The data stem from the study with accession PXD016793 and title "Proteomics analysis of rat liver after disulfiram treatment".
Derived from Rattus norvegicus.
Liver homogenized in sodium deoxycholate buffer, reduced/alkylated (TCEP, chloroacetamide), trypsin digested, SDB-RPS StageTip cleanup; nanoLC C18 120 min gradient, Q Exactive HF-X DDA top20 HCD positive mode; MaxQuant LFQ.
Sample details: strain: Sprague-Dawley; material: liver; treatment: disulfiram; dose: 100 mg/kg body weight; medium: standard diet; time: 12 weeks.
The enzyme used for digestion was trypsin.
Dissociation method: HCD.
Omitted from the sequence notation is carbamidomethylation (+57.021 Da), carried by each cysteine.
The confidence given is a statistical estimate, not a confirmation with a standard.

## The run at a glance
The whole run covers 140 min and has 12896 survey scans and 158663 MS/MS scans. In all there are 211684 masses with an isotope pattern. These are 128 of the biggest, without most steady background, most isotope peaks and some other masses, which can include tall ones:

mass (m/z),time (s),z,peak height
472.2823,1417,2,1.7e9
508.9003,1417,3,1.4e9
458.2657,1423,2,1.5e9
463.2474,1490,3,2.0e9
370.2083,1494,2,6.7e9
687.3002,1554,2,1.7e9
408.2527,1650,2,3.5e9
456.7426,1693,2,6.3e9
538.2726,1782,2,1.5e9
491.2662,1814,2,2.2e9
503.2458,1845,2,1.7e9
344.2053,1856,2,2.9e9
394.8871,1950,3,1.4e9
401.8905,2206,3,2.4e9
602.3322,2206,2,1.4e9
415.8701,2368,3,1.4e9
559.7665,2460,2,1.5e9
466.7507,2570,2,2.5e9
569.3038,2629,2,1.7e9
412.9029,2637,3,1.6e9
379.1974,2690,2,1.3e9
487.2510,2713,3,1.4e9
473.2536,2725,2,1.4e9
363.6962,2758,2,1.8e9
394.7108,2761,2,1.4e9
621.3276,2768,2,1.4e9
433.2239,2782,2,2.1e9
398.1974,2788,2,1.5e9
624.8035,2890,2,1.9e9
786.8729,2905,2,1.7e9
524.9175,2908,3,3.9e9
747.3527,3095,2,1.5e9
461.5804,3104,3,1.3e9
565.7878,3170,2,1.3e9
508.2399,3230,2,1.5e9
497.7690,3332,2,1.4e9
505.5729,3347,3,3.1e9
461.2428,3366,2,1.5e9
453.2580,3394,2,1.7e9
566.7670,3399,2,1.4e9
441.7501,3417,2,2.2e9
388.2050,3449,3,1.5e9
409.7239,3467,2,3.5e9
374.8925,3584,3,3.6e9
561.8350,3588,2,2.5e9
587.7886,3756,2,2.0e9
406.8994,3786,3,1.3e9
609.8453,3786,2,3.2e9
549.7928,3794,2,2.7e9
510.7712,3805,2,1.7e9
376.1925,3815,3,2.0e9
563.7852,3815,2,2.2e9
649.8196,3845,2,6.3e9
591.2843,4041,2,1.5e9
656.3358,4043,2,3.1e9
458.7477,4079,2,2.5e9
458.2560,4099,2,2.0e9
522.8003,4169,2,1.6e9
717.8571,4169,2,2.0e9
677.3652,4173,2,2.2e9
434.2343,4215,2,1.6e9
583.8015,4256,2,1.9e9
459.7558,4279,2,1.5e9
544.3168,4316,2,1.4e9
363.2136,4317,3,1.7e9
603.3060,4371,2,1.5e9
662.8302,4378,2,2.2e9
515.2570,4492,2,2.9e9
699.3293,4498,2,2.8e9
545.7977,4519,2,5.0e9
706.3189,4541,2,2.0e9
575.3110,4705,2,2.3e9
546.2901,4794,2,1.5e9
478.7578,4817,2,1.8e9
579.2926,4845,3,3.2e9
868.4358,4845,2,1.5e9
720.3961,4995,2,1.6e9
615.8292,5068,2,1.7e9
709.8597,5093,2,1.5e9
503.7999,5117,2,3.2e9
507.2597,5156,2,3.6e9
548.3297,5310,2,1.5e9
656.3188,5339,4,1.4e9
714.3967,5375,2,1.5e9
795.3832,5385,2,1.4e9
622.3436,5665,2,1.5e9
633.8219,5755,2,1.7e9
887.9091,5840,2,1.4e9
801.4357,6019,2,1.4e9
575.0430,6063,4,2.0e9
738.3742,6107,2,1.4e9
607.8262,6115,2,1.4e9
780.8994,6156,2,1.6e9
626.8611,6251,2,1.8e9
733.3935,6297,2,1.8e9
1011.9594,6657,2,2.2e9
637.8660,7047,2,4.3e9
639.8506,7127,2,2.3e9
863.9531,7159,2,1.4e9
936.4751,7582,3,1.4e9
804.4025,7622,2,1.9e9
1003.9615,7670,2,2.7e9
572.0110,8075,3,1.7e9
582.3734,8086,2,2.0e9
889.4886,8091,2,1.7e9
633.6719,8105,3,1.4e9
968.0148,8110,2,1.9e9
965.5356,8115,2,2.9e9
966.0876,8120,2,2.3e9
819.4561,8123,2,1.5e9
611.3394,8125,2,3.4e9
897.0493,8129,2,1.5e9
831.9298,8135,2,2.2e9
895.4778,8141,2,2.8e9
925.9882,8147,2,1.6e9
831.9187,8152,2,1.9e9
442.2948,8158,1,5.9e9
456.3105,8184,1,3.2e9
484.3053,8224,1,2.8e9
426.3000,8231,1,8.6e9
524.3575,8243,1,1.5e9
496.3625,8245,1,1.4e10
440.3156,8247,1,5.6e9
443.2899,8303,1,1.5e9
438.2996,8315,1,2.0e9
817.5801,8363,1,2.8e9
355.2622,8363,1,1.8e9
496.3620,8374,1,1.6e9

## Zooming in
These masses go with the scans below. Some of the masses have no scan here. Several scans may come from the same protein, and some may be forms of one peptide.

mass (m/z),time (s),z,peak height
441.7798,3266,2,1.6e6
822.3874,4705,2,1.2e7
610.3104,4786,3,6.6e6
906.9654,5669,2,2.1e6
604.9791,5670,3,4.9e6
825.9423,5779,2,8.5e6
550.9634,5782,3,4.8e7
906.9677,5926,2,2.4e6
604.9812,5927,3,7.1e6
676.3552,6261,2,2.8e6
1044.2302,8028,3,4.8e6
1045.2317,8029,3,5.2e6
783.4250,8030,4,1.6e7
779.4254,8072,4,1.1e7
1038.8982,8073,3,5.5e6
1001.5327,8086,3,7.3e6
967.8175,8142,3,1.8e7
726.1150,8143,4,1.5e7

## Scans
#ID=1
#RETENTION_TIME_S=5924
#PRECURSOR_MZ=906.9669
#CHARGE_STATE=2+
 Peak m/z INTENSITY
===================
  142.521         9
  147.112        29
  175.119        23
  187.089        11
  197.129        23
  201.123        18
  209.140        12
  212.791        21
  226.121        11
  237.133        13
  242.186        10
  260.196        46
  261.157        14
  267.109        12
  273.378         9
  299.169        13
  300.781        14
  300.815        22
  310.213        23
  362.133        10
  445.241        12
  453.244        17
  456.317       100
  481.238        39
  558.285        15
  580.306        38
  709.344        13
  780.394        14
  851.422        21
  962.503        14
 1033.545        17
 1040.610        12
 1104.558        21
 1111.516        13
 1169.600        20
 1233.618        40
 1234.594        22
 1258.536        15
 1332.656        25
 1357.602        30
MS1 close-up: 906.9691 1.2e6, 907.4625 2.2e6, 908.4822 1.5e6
Candidates:
1. ITEHVEAAMEM[Oxidation]VPVLK [0.80]
2. ITEHVEAAM[Oxidation]EMVPVLK [0.15]
Source protein: Dimethylglycine dehydrogenase, mitochondrial (Dmgdh, Q63342)
Peak labels (first sequence): y1 147.112, y2 260.196, y4 456.317, y8 962.503, y9 1033.545, y10 1104.558, y11 1233.618, b4 481.238, b5 580.306, b6 709.344, b7 780.394, b8 851.422, b10 1111.516, b11 1258.536, b12 1357.602, y2-H2O 242.186, b2-H2O 197.129, a4 453.244, internal-HV-CO 209.140, internal-HV 237.133, internal-EH 267.109, internal-PVL 310.213

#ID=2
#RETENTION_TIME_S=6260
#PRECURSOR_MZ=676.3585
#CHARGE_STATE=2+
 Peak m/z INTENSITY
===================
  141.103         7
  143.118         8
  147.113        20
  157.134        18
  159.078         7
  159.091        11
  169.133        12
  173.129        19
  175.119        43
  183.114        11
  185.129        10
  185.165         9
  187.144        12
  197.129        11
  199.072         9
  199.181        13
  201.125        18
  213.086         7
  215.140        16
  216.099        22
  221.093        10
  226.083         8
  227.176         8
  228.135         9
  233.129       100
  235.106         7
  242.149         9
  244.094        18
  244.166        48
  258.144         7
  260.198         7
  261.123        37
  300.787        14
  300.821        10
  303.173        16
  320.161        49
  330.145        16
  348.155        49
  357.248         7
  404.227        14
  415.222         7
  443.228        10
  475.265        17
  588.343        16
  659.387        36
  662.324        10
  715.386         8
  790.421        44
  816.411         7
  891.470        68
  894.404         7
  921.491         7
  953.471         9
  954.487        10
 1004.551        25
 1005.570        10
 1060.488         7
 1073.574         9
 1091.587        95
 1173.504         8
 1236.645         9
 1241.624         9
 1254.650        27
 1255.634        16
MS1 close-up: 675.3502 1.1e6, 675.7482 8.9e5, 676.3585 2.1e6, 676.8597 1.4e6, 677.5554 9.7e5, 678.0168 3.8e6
Candidates:
1. PYSLTMALATGAR [0.99]
Source protein: Dimethylglycine dehydrogenase, mitochondrial (Dmgdh, Q63342)
Peak labels: y1 175.119, y3 303.173, y4 404.227, y5 475.265, y6 588.343, y7 659.387, y8 790.421, y9 891.470, y10 1004.551, y11 1091.587, y12 1254.650, b2 261.123, b3 348.155, y11-H2O 1073.574, y12-H2O 1236.645, b3-H2O 330.145, b4-H2O 443.228, a2 233.129, a3 320.161, internal-AL-CO 157.134, internal-TG 159.078, internal-SL-CO 173.129, internal-SL-H2O 183.114, internal-AL 185.129, internal-LT-CO 187.144, internal-LT-H2O 197.129, internal-SL 201.125, internal-LT 215.140

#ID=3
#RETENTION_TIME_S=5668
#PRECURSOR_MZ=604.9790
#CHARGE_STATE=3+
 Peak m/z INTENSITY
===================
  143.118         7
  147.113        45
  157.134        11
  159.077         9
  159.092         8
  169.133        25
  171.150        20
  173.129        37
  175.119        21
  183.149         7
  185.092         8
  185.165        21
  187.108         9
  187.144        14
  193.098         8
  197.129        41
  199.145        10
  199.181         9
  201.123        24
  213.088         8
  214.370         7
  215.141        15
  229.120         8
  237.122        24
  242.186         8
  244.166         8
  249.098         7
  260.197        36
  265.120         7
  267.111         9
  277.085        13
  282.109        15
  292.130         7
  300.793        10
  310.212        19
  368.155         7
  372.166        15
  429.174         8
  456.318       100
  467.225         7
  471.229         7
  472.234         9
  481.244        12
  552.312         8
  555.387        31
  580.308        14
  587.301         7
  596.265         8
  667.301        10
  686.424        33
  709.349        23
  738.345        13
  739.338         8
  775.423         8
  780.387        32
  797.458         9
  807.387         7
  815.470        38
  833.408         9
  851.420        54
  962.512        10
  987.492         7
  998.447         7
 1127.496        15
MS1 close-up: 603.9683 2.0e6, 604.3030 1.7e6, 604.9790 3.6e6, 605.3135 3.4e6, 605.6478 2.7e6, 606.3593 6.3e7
Candidates:
1. ITEHVEAAM[Oxidation]EMVPVLK [0.99]
Source protein: Dimethylglycine dehydrogenase, mitochondrial (Dmgdh, Q63342)
Peak labels: y1 147.113, y2 260.197, y4 456.318, y5 555.387, y6 686.424, y7 815.470, y8 962.512, b2 215.141, b4 481.244, b5 580.308, b6 709.349, b7 780.387, b8 851.420, b9 998.447, b10 1127.496, y2-H2O 242.186, y7-H2O 797.458, b2-H2O 197.129, b8-H2O 833.408, a2 187.144, a5 552.312, internal-VE-CO 201.123, internal-VE 229.120, internal-EH-H2O 249.098, internal-EH 267.111, internal-M[Oxidation]E 277.085, internal-PVL 310.212, internal-TEH 368.155, internal-TEHV 467.225

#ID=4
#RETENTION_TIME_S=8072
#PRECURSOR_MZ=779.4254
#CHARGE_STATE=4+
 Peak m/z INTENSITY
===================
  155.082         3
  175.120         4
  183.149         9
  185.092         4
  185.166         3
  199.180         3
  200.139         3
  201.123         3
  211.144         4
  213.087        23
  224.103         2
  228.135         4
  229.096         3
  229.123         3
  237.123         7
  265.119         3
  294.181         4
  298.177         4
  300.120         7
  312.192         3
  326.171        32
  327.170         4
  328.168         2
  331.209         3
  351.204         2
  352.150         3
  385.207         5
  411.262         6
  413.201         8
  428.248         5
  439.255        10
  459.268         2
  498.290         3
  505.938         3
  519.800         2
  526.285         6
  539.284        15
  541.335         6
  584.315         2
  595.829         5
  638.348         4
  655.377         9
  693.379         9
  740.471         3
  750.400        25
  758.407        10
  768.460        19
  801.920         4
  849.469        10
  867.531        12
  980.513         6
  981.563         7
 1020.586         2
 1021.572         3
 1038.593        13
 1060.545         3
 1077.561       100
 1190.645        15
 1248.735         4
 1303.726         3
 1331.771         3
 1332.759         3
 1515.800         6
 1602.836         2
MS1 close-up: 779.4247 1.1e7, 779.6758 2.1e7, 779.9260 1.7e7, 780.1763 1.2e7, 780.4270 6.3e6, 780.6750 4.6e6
Candidates:
1. KADIINIVNGPITYSPDILPMVGPHQGVR [0.99]
Source protein: Dimethylglycine dehydrogenase, mitochondrial (Dmgdh, Q63342)
Peak labels: y1 175.120, y3 331.209, y4 459.268, y6 693.379, y7 750.400, y8 849.469, y9 980.513, y10 1077.561, y10(2+) 539.284, y11 1190.645, y11(2+) 595.829, y12 1303.726, y14 1515.800, y14(2+) 758.407, y14(3+) 505.938, y15 1602.836, y15(2+) 801.920, b2 200.139, b4 428.248, b5 541.335, b6 655.377, b7 768.460, b8 867.531, b9 981.563, b10 1038.593, b10(2+) 519.800, b12 1248.735, y10-NH3 1060.545, b6-NH3 638.348, b10-H2O 1020.586, b10-NH3 1021.572, b13-H2O 1331.771, b13-NH3 1332.759, a7 740.471, internal-GP 155.082, internal-PI-CO 183.149, internal-SP 185.092, internal-PI 211.144, internal-PD 213.087, internal-IN 228.135, internal-TY-CO 237.123, internal-TY 265.119, internal-PIT-H2O 294.181, internal-SPD 300.120, internal-PIT 312.192, internal-PDI 326.171, internal-PMV 328.168, internal-TYS 352.150, internal-SPDI 413.201, internal-PDIL 439.255

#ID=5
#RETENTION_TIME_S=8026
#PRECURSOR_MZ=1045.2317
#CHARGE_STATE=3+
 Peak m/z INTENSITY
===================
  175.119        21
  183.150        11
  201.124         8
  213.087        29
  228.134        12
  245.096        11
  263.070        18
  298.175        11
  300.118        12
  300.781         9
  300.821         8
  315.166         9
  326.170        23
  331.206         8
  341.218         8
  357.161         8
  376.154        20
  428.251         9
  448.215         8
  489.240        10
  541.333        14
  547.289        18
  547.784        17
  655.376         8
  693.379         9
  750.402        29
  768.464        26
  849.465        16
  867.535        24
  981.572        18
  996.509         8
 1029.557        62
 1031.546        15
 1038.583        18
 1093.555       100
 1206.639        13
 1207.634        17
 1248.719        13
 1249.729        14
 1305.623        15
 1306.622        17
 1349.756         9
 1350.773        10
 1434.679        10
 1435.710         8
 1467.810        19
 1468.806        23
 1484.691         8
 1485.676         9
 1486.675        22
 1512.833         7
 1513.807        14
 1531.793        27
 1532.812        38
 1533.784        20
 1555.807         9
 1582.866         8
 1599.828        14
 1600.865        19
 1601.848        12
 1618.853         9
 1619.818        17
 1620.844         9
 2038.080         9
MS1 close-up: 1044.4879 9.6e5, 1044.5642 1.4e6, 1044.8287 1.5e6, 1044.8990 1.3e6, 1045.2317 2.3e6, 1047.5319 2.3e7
Candidates:
1. KADIINIVNGPITYSPDILPM[Oxidation]VGPHQGVR at M+3 [0.98]
Source protein: Dimethylglycine dehydrogenase, mitochondrial (Dmgdh, Q63342)
Peak labels: y1 175.119, y3 331.206, y6 693.379, y7 750.402, y8 849.465, y9 996.509, y10 1093.555, y10(2+) 547.289, y11 1206.639, y14 1531.793, y15 1618.853, b3 315.166, b4 428.251, b5 541.333, b6 655.376, b7 768.464, b8 867.535, b9 981.572, b10 1038.583, b12 1248.719, b13 1349.756, b14 1512.833, y10-CH4SO 1029.557, y14-CH4SO 1467.810, y14-H2O 1513.807, b15-NH3 1582.866, internal-PD 213.087, internal-IN 228.134, internal-PM[Oxidation] 245.096, internal-SPD 300.118, internal-PDI 326.170, internal-IIN 341.218, y11 isotope 1207.634, b12 isotope 1249.729, y14-CH4SO isotope 1468.806

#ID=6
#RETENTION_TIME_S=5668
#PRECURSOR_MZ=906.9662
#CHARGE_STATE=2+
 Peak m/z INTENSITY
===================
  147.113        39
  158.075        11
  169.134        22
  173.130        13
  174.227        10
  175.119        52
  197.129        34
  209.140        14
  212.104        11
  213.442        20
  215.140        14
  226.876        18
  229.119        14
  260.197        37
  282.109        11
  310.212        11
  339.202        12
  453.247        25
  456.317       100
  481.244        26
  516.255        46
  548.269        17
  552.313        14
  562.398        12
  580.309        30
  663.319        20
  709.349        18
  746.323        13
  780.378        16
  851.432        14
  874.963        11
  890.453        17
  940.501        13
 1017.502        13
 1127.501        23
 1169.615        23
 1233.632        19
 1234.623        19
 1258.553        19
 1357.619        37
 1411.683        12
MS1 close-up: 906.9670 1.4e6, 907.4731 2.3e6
Same neutral mass as scan 3, at another charge and at about the same time. Shared peaks include scan 3's b5, b6, b7, b8, b10, y1, y2 and y4.
Candidates:
1. ITEHVEAAM[Oxidation]EMVPVLK [0.95]
Source protein: Dimethylglycine dehydrogenase, mitochondrial (Dmgdh, Q63342)
Peak labels: y1 147.113, y2 260.197, y4 456.317, y11 1233.632, b2 215.140, b4 481.244, b5 580.309, b6 709.349, b7 780.378, b8 851.432, b10 1127.501, b11 1258.553, b12 1357.619, b2-H2O 197.129, a4 453.247, a5 552.313, prec-CH4SO(2+) 874.963, internal-VE 229.119, internal-PVL 310.212

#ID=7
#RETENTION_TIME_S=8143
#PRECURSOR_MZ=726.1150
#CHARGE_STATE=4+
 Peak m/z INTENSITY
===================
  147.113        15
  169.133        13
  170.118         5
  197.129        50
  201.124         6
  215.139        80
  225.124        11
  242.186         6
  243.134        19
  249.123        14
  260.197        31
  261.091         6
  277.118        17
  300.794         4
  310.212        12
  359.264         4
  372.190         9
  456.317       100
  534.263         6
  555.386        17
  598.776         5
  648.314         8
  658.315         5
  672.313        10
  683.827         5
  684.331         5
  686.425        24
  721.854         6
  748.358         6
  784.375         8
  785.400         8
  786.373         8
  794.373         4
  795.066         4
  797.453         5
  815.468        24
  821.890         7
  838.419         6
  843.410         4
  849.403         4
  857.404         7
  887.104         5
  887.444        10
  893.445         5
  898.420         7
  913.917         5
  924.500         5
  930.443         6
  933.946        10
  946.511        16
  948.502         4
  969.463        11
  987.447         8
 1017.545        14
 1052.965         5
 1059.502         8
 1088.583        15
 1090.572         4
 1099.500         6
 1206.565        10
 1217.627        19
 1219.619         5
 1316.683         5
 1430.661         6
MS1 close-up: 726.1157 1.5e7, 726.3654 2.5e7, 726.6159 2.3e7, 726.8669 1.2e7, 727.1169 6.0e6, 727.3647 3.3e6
Relative to scan 6, the neutral mass is about 1088.51 Da heavier. Shared peaks include that scan's y1, y2 and y4.
Candidates:
1. ELFESDLDRITEHVEAAMEMVPVLK [0.99]
Source protein: Dimethylglycine dehydrogenase, mitochondrial (Dmgdh, Q63342)
Peak labels: y1 147.113, y2 260.197, y3 359.264, y4 456.317, y5 555.386, y6 686.425, y7 815.468, y8 946.511, y9 1017.545, y10 1088.583, y11 1217.627, y12 1316.683, y21(3+) 795.066, y23(3+) 887.104, b2 243.134, y2-H2O 242.186, y7-H2O 797.453, b2-H2O 225.124, b3-H2O 372.190, b13-H2O(2+) 784.375, b15-H2O(2+) 898.420, b16-H2O(2+) 933.946, b17-H2O(2+) 969.463, b19-H2O(2+) 1099.500, a2 215.139, prec-NH3(4+) 721.854, internal-VP-CO 169.133, internal-VP 197.129, internal-FE-CO 249.123, internal-ME 261.091, internal-FE 277.118, internal-PVL 310.212, y23(3+) isotope 887.444

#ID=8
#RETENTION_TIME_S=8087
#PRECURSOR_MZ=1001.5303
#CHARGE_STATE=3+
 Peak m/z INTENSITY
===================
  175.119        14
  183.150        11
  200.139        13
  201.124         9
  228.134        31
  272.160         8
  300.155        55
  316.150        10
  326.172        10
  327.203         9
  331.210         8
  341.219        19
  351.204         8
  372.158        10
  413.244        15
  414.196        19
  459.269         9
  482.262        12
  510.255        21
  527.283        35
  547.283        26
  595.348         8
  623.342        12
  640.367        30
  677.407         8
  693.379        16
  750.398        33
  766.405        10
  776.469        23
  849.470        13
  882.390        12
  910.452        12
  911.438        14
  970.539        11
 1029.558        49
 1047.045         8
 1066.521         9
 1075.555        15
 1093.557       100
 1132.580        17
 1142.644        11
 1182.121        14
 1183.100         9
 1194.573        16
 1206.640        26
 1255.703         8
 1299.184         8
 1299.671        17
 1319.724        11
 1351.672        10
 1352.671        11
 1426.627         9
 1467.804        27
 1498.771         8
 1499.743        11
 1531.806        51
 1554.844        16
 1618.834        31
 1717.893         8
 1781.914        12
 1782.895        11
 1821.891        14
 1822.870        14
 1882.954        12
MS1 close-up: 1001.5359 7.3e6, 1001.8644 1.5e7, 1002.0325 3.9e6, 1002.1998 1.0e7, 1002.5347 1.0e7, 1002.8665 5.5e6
Against scan 4, this peptide measures about 112.10 Da lighter. Shared peaks include that scan's y1, y3, y4, y6, y7 and y8.
Candidates:
1. ADIINIVNGPITYSPDILPM[Oxidation]VGPHQGVR [0.99]
Source protein: Dimethylglycine dehydrogenase, mitochondrial (Dmgdh, Q63342)
Peak labels: y1 175.119, y3 331.210, y4 459.269, y6 693.379, y7 750.398, y8 849.470, y10 1093.557, y10(2+) 547.283, y11 1206.640, y12 1319.724, y14 1531.806, y14(2+) 766.405, y15 1618.834, y16 1781.914, y17 1882.954, y19(2+) 1047.045, y20(2+) 1075.555, y21(2+) 1132.580, y22(2+) 1182.121, b3 300.155, b4 413.244, b5 527.283, b6 640.367, y10-CH4SO 1029.558, y11-CH4SO 1142.644, y14-CH4SO 1467.804, y15-CH4SO 1554.844, y16-CH4SO 1717.893, b5-NH3 510.255, b6-NH3 623.342, a3 272.160, internal-IN-CO 200.139, internal-IN 228.134, internal-PDI 326.172, internal-NIV 327.203, internal-IIN 341.219

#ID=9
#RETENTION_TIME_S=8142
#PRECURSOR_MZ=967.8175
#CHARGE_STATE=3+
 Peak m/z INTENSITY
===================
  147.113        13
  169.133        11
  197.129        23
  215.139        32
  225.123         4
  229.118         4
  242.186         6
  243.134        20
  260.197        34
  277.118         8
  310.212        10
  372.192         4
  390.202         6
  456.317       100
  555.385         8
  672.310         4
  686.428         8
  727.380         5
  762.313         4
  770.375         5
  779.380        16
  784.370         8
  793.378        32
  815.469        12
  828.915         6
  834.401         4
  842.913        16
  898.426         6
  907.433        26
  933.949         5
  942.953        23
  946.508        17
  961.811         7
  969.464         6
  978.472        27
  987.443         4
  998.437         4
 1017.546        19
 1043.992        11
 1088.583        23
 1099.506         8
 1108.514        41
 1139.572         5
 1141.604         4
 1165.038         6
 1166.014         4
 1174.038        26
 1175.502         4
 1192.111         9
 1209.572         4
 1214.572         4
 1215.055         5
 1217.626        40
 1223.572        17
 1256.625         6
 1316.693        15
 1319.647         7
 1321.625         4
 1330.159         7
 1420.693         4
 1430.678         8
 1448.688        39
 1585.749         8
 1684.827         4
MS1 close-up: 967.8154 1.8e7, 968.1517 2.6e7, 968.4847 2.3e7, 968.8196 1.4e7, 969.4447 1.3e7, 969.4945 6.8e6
Same neutral mass as scan 7, at another charge and at about the same time. The peaks in common include that scan's y5, y6, y7, y8, y9, y10, y11 and y12.
Candidates:
1. ELFESDLDRITEHVEAAMEMVPVLK [0.99]
Source protein: Dimethylglycine dehydrogenase, mitochondrial (Dmgdh, Q63342)
Peak labels: y1 147.113, y2 260.197, y4 456.317, y5 555.385, y6 686.428, y7 815.469, y8 946.508, y9 1017.546, y10 1088.583, y11 1217.626, y12 1316.693, y13(2+) 727.380, y21(2+) 1192.111, y22(2+) 1256.625, y23(2+) 1330.159, b2 243.134, b3 390.202, b11 1319.647, b12 1448.688, b13 1585.749, b13(2+) 793.378, b14 1684.827, b14(2+) 842.913, b15(2+) 907.433, b16(2+) 942.953, b17(2+) 978.472, b18(2+) 1043.992, b19(2+) 1108.514, b20(2+) 1174.038, b21(2+) 1223.572, b23(2+) 1321.625, y2-H2O 242.186, y20-H2O(2+) 1139.572, b2-H2O 225.123, b3-H2O 372.192, b12-H2O 1430.678, b13-H2O(2+) 784.370, b15-H2O(2+) 898.426, b16-H2O(2+) 933.949, b17-H2O(2+) 969.464, b19-H2O(2+) 1099.506, b21-H2O(2+) 1214.572, b21-NH3(2+) 1215.055, a2 215.139, a12 1420.693, prec-H2O(3+) 961.811, internal-VP-CO 169.133, internal-VP 197.129, internal-DL 229.118, internal-FE 277.118, internal-PVL 310.212

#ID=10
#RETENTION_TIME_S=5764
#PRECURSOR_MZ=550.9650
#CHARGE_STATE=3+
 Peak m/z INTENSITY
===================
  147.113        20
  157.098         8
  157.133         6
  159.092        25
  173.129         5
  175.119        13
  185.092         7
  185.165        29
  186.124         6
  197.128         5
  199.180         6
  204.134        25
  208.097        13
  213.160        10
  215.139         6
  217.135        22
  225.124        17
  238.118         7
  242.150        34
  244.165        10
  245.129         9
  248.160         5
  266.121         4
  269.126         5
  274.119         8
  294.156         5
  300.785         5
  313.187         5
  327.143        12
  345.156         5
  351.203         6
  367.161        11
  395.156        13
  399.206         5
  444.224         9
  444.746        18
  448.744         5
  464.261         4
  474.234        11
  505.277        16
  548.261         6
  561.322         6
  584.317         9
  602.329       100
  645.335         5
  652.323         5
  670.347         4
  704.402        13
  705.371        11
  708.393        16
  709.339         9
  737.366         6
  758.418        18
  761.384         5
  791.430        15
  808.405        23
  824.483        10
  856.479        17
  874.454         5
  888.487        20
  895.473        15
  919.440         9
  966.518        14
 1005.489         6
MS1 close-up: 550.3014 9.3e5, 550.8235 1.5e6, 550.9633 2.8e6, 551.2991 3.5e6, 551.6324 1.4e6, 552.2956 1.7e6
Candidates:
1. LQASWVAHGVPPGFGK [0.99]
Source protein: Dimethylglycine dehydrogenase, mitochondrial (Dmgdh, Q63342)
Peak labels: y1 147.113, y2 204.134, y3 351.203, y5 505.277, y6 602.329, y8 758.418, y9 895.473, y10 966.518, y14(2+) 705.371, b2 242.150, b3 313.187, y2-H2O 186.124, b2-NH3 225.124, internal-HGV 294.156, internal-ASW-H2O 327.143, internal-ASW 345.156, internal-PPGF 399.206, internal-ASWV 444.224, immonium W 159.092

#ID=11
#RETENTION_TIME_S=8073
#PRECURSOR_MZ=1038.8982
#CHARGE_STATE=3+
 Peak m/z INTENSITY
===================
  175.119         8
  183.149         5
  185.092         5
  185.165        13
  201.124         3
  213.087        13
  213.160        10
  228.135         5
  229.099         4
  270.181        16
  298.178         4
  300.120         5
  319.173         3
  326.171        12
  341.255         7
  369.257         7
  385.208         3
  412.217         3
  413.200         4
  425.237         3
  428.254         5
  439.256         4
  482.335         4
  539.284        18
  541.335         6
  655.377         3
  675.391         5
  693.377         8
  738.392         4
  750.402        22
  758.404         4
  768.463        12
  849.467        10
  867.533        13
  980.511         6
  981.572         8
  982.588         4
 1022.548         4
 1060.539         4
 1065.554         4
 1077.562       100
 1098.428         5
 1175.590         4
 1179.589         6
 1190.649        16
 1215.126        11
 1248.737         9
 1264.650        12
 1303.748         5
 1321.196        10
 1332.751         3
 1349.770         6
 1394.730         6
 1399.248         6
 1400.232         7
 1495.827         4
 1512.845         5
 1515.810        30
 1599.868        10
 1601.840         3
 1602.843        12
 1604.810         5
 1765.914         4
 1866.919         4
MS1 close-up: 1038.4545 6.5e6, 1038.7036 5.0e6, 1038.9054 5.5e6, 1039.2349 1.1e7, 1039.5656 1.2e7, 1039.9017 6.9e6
The same neutral mass as scan 4, at another charge and at about the same time. Recurring here: that scan's y9, y10, y10(2+), y11, y12, y14, y14(2+) and y15.
Candidates:
1. KADIINIVNGPITYSPDILPMVGPHQGVR [0.99]
Source protein: Dimethylglycine dehydrogenase, mitochondrial (Dmgdh, Q63342)
Peak labels: y1 175.119, y6 693.377, y7 750.402, y8 849.467, y8(2+) 425.237, y9 980.511, y10 1077.562, y10(2+) 539.284, y11 1190.649, y12 1303.748, y14 1515.810, y14(2+) 758.404, y15 1602.843, y16 1765.914, b4 428.254, b5 541.335, b6 655.377, b7 768.463, b8 867.533, b9 981.572, b12 1248.737, b13 1349.770, b13(2+) 675.391, b14 1512.845, b15 1599.868, y10-NH3 1060.539, b13-NH3 1332.751, b14-NH3 1495.827, internal-SP 185.092, internal-IV-CO 185.165, internal-PD 213.087, internal-IV 213.160, internal-IN 228.135, internal-PM 229.099, internal-SPD 300.120, internal-PDI 326.171, internal-SPDI 413.200, internal-PDIL 439.256

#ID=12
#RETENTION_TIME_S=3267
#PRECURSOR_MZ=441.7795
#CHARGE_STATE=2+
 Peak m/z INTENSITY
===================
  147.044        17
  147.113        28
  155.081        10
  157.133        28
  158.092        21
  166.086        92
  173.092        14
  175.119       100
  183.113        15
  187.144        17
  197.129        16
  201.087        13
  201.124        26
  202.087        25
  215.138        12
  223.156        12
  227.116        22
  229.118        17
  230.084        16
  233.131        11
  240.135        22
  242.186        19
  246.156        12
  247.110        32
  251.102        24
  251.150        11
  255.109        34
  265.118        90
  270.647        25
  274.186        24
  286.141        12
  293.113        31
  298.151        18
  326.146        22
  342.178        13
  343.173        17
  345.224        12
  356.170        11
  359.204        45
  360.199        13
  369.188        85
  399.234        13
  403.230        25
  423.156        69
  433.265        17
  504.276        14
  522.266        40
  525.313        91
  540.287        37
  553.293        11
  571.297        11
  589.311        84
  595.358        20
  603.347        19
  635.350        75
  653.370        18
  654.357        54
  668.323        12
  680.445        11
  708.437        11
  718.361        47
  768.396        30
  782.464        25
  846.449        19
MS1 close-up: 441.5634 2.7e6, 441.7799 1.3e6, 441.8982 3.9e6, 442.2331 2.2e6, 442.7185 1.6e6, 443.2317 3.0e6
Candidates:
1. RELPVLR [0.90]
Source protein: Dimethylglycine dehydrogenase, mitochondrial (Dmgdh, Q63342)
Peak labels: y1 175.119, b3 399.234, b5 595.358, b6 708.437, y1-NH3 158.092, b4-NH3(2+) 240.135, a6 680.445, prec-NH3(2+) 433.265

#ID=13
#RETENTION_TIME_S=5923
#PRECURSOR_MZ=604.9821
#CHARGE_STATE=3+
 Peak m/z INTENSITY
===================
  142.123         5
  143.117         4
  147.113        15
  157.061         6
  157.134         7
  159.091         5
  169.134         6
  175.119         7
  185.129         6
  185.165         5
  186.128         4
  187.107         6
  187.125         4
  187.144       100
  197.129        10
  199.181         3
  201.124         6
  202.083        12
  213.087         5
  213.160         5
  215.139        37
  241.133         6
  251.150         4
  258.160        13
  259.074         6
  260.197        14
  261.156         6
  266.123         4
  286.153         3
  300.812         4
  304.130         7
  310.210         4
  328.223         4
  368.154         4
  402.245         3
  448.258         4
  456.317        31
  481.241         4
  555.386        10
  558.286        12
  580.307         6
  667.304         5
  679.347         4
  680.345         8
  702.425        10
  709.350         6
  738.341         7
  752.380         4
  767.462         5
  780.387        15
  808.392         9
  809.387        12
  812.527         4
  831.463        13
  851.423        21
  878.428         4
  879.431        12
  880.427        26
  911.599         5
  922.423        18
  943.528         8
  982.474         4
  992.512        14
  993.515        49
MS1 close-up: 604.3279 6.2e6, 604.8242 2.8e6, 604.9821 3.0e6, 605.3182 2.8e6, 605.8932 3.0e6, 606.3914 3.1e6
Same neutral mass as scan 6, at another charge, but 4 min later. A modification may sit on another residue here, which would move the fragments between the two sites. The peaks in common include that scan's b4, b5, b6, b7, b8, y1, y2 and y4.
Candidates:
1. ITEHVEAAMEM[Oxidation]VPVLK [0.99]
Source protein: Dimethylglycine dehydrogenase, mitochondrial (Dmgdh, Q63342)
Peak labels: y1 147.113, y2 260.197, y4 456.317, y5 555.386, y6 702.425, y7 831.463, b2 215.139, b4 481.241, b5 580.307, b6 709.350, b7 780.387, b8 851.423, y7-CH4SO 767.462, b2-H2O 197.129, a2 187.144, internal-VL-CO 185.165, internal-VL 213.160, internal-PVL 310.210, internal-TEH 368.154

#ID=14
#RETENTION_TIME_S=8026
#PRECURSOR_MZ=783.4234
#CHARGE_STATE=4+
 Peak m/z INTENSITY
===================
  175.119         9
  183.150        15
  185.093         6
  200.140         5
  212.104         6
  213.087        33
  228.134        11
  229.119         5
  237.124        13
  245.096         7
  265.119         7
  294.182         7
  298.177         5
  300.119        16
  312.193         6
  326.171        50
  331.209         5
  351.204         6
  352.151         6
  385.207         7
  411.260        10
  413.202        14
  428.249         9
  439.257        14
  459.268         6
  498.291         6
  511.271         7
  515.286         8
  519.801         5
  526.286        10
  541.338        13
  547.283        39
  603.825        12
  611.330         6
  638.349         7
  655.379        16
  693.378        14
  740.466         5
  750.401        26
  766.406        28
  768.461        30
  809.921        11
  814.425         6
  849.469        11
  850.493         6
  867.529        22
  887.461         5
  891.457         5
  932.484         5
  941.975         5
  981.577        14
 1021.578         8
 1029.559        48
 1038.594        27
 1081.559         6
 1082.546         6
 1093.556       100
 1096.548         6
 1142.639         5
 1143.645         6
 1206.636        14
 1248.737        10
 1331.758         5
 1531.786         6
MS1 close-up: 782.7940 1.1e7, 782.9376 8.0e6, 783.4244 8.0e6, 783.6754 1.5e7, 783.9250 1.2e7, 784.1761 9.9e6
Compared with scan 11, the neutral mass is about 15.99 Da heavier. The peaks in common include that scan's b7, b8, b9, b12, y1, y6, y7 and y8. Shifted by that mass, divided by the ion's charge: that scan's y10 to 1093.556, y10(2+) to 547.283, y11 to 1206.636, y14(2+) to 766.406.
Candidates:
1. KADIINIVNGPITYSPDILPM[Oxidation]VGPHQGVR [0.99]
Source protein: Dimethylglycine dehydrogenase, mitochondrial (Dmgdh, Q63342)
Peak labels: y1 175.119, y3 331.209, y4 459.268, y6 693.378, y7 750.401, y8 849.469, y10 1093.556, y10(2+) 547.283, y11 1206.636, y11(2+) 603.825, y14(2+) 766.406, y14(3+) 511.271, y15(2+) 809.921, y16(2+) 891.457, y17(2+) 941.975, b2 200.140, b4 428.249, b5 541.338, b6 655.379, b7 768.461, b8 867.529, b9 981.577, b10 1038.594, b10(2+) 519.801, b12 1248.737, y10-CH4SO 1029.559, y10-CH4SO(2+) 515.286, y11-CH4SO 1142.639, b6-NH3 638.349, b10-NH3 1021.578, b13-H2O 1331.758, a7 740.466, internal-SP 185.093, internal-PD 213.087, internal-IN 228.134, internal-DI 229.119, internal-TY-CO 237.124, internal-PM[Oxidation] 245.096, internal-TY 265.119, internal-PIT-H2O 294.182, internal-SPD 300.119, internal-PIT 312.193, internal-PDI 326.171, internal-TYS 352.151, internal-SPDI 413.202, internal-PDIL 439.257, y11-CH4SO isotope 1143.645

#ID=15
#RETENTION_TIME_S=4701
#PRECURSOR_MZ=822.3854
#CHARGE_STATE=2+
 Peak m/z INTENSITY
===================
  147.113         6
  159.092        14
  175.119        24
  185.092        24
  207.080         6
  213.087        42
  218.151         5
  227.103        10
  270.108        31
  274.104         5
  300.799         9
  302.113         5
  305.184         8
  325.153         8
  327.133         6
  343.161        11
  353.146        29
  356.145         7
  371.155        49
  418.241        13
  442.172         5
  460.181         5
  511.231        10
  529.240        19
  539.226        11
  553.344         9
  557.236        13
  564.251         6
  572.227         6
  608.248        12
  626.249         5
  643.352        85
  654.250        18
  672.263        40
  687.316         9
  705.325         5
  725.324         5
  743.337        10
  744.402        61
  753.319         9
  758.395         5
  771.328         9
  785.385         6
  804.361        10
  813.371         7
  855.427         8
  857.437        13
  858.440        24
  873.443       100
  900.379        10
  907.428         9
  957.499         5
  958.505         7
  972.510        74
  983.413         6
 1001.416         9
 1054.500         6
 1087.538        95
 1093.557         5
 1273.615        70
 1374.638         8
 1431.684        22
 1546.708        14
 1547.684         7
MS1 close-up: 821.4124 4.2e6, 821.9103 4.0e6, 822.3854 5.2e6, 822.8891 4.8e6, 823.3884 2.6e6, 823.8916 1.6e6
Candidates:
1. PDGTWDVETPQGSVR [0.99]
Source protein: Dimethylglycine dehydrogenase, mitochondrial (Dmgdh, Q63342)
Peak labels: y1 175.119, y4 418.241, y6 643.352, y7 744.402, y8 873.443, y9 972.510, y10 1087.538, y11 1273.615, y13 1431.684, y14 1546.708, b2 213.087, b3 270.108, b4 371.155, b5 557.236, b6 672.263, b7 771.328, b8 900.379, b9 1001.416, y8-H2O 855.427, b4-H2O 353.146, b5-H2O 539.226, b6-H2O 654.250, b7-H2O 753.319, b9-H2O 983.413, a2 185.092, a4 343.161, a5 529.240, a7 743.337, internal-DGT 274.104, internal-WD 302.113, internal-DGTW 460.181, immonium W 159.092

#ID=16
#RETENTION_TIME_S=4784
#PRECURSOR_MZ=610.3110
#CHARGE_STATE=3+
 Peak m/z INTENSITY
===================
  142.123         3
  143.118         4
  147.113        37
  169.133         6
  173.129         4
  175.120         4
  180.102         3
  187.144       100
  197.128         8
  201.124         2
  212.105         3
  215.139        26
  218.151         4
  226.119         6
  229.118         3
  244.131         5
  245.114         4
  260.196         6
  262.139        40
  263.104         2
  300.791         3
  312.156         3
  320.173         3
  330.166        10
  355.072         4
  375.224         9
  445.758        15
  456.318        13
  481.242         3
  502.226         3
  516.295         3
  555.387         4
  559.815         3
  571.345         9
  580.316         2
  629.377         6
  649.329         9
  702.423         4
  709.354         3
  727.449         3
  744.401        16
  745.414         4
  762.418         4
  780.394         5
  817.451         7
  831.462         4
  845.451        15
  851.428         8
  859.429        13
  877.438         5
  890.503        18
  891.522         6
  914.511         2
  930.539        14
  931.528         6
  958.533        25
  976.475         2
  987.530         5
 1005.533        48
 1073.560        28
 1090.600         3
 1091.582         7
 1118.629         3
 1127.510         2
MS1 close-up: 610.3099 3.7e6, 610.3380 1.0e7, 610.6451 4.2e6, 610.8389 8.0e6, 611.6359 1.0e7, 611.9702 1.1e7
Against scan 13, the neutral mass is about 15.99 Da heavier. Shared peaks include scan 13's b7, b8, y1, y2, y4, y5, y6 and y7.
Candidates:
1. ITEHVEAAM[Oxidation]EM[Oxidation]VPVLK [0.99]
Source protein: Dimethylglycine dehydrogenase, mitochondrial (Dmgdh, Q63342)
Peak labels: y1 147.113, y2 260.196, y4 456.318, y5 555.387, y6 702.423, y7 831.462, b2 215.139, b4 481.242, b5 580.316, b6 709.354, b7 780.394, b8 851.428, b10 1127.510, b2-H2O 197.128, a2 187.144

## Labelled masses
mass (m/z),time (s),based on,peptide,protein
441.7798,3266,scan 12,RELPVLR,Dmgdh
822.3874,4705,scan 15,PDGTWDVETPQGSVR,Dmgdh
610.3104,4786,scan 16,ITEHVEAAM[Oxidation]EM[Oxidation]VPVLK,Dmgdh
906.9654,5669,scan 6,ITEHVEAAM[Oxidation]EMVPVLK,Dmgdh
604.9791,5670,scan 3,ITEHVEAAM[Oxidation]EMVPVLK,Dmgdh
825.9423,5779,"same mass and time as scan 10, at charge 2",LQASWVAHGVPPGFGK,Dmgdh
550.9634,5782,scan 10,LQASWVAHGVPPGFGK,Dmgdh
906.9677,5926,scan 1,ITEHVEAAMEM[Oxidation]VPVLK (site uncertain),Dmgdh
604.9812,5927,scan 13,ITEHVEAAMEM[Oxidation]VPVLK,Dmgdh
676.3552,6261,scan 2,PYSLTMALATGAR,Dmgdh
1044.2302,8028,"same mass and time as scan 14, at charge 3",KADIINIVNGPITYSPDILPM[Oxidation]VGPHQGVR,Dmgdh
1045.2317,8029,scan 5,KADIINIVNGPITYSPDILPM[Oxidation]VGPHQGVR at M+3,Dmgdh
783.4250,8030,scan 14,KADIINIVNGPITYSPDILPM[Oxidation]VGPHQGVR,Dmgdh
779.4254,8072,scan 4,KADIINIVNGPITYSPDILPMVGPHQGVR,Dmgdh
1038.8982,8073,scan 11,KADIINIVNGPITYSPDILPMVGPHQGVR,Dmgdh
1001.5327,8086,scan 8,ADIINIVNGPITYSPDILPM[Oxidation]VGPHQGVR,Dmgdh
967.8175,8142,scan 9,ELFESDLDRITEHVEAAMEMVPVLK,Dmgdh
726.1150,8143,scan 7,ELFESDLDRITEHVEAAMEMVPVLK,Dmgdh

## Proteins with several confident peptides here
- Scans 1, 2, 3, 4, 5, 6, 7, 8, 9, 10, 11, 12, 13, 14, 15 and 16: 8 peptides of Dimethylglycine dehydrogenase, mitochondrial (Dmgdh, Q63342). These scans cover residues 188-200, 219-233, 279-285 and 313-382 of its 857 residues.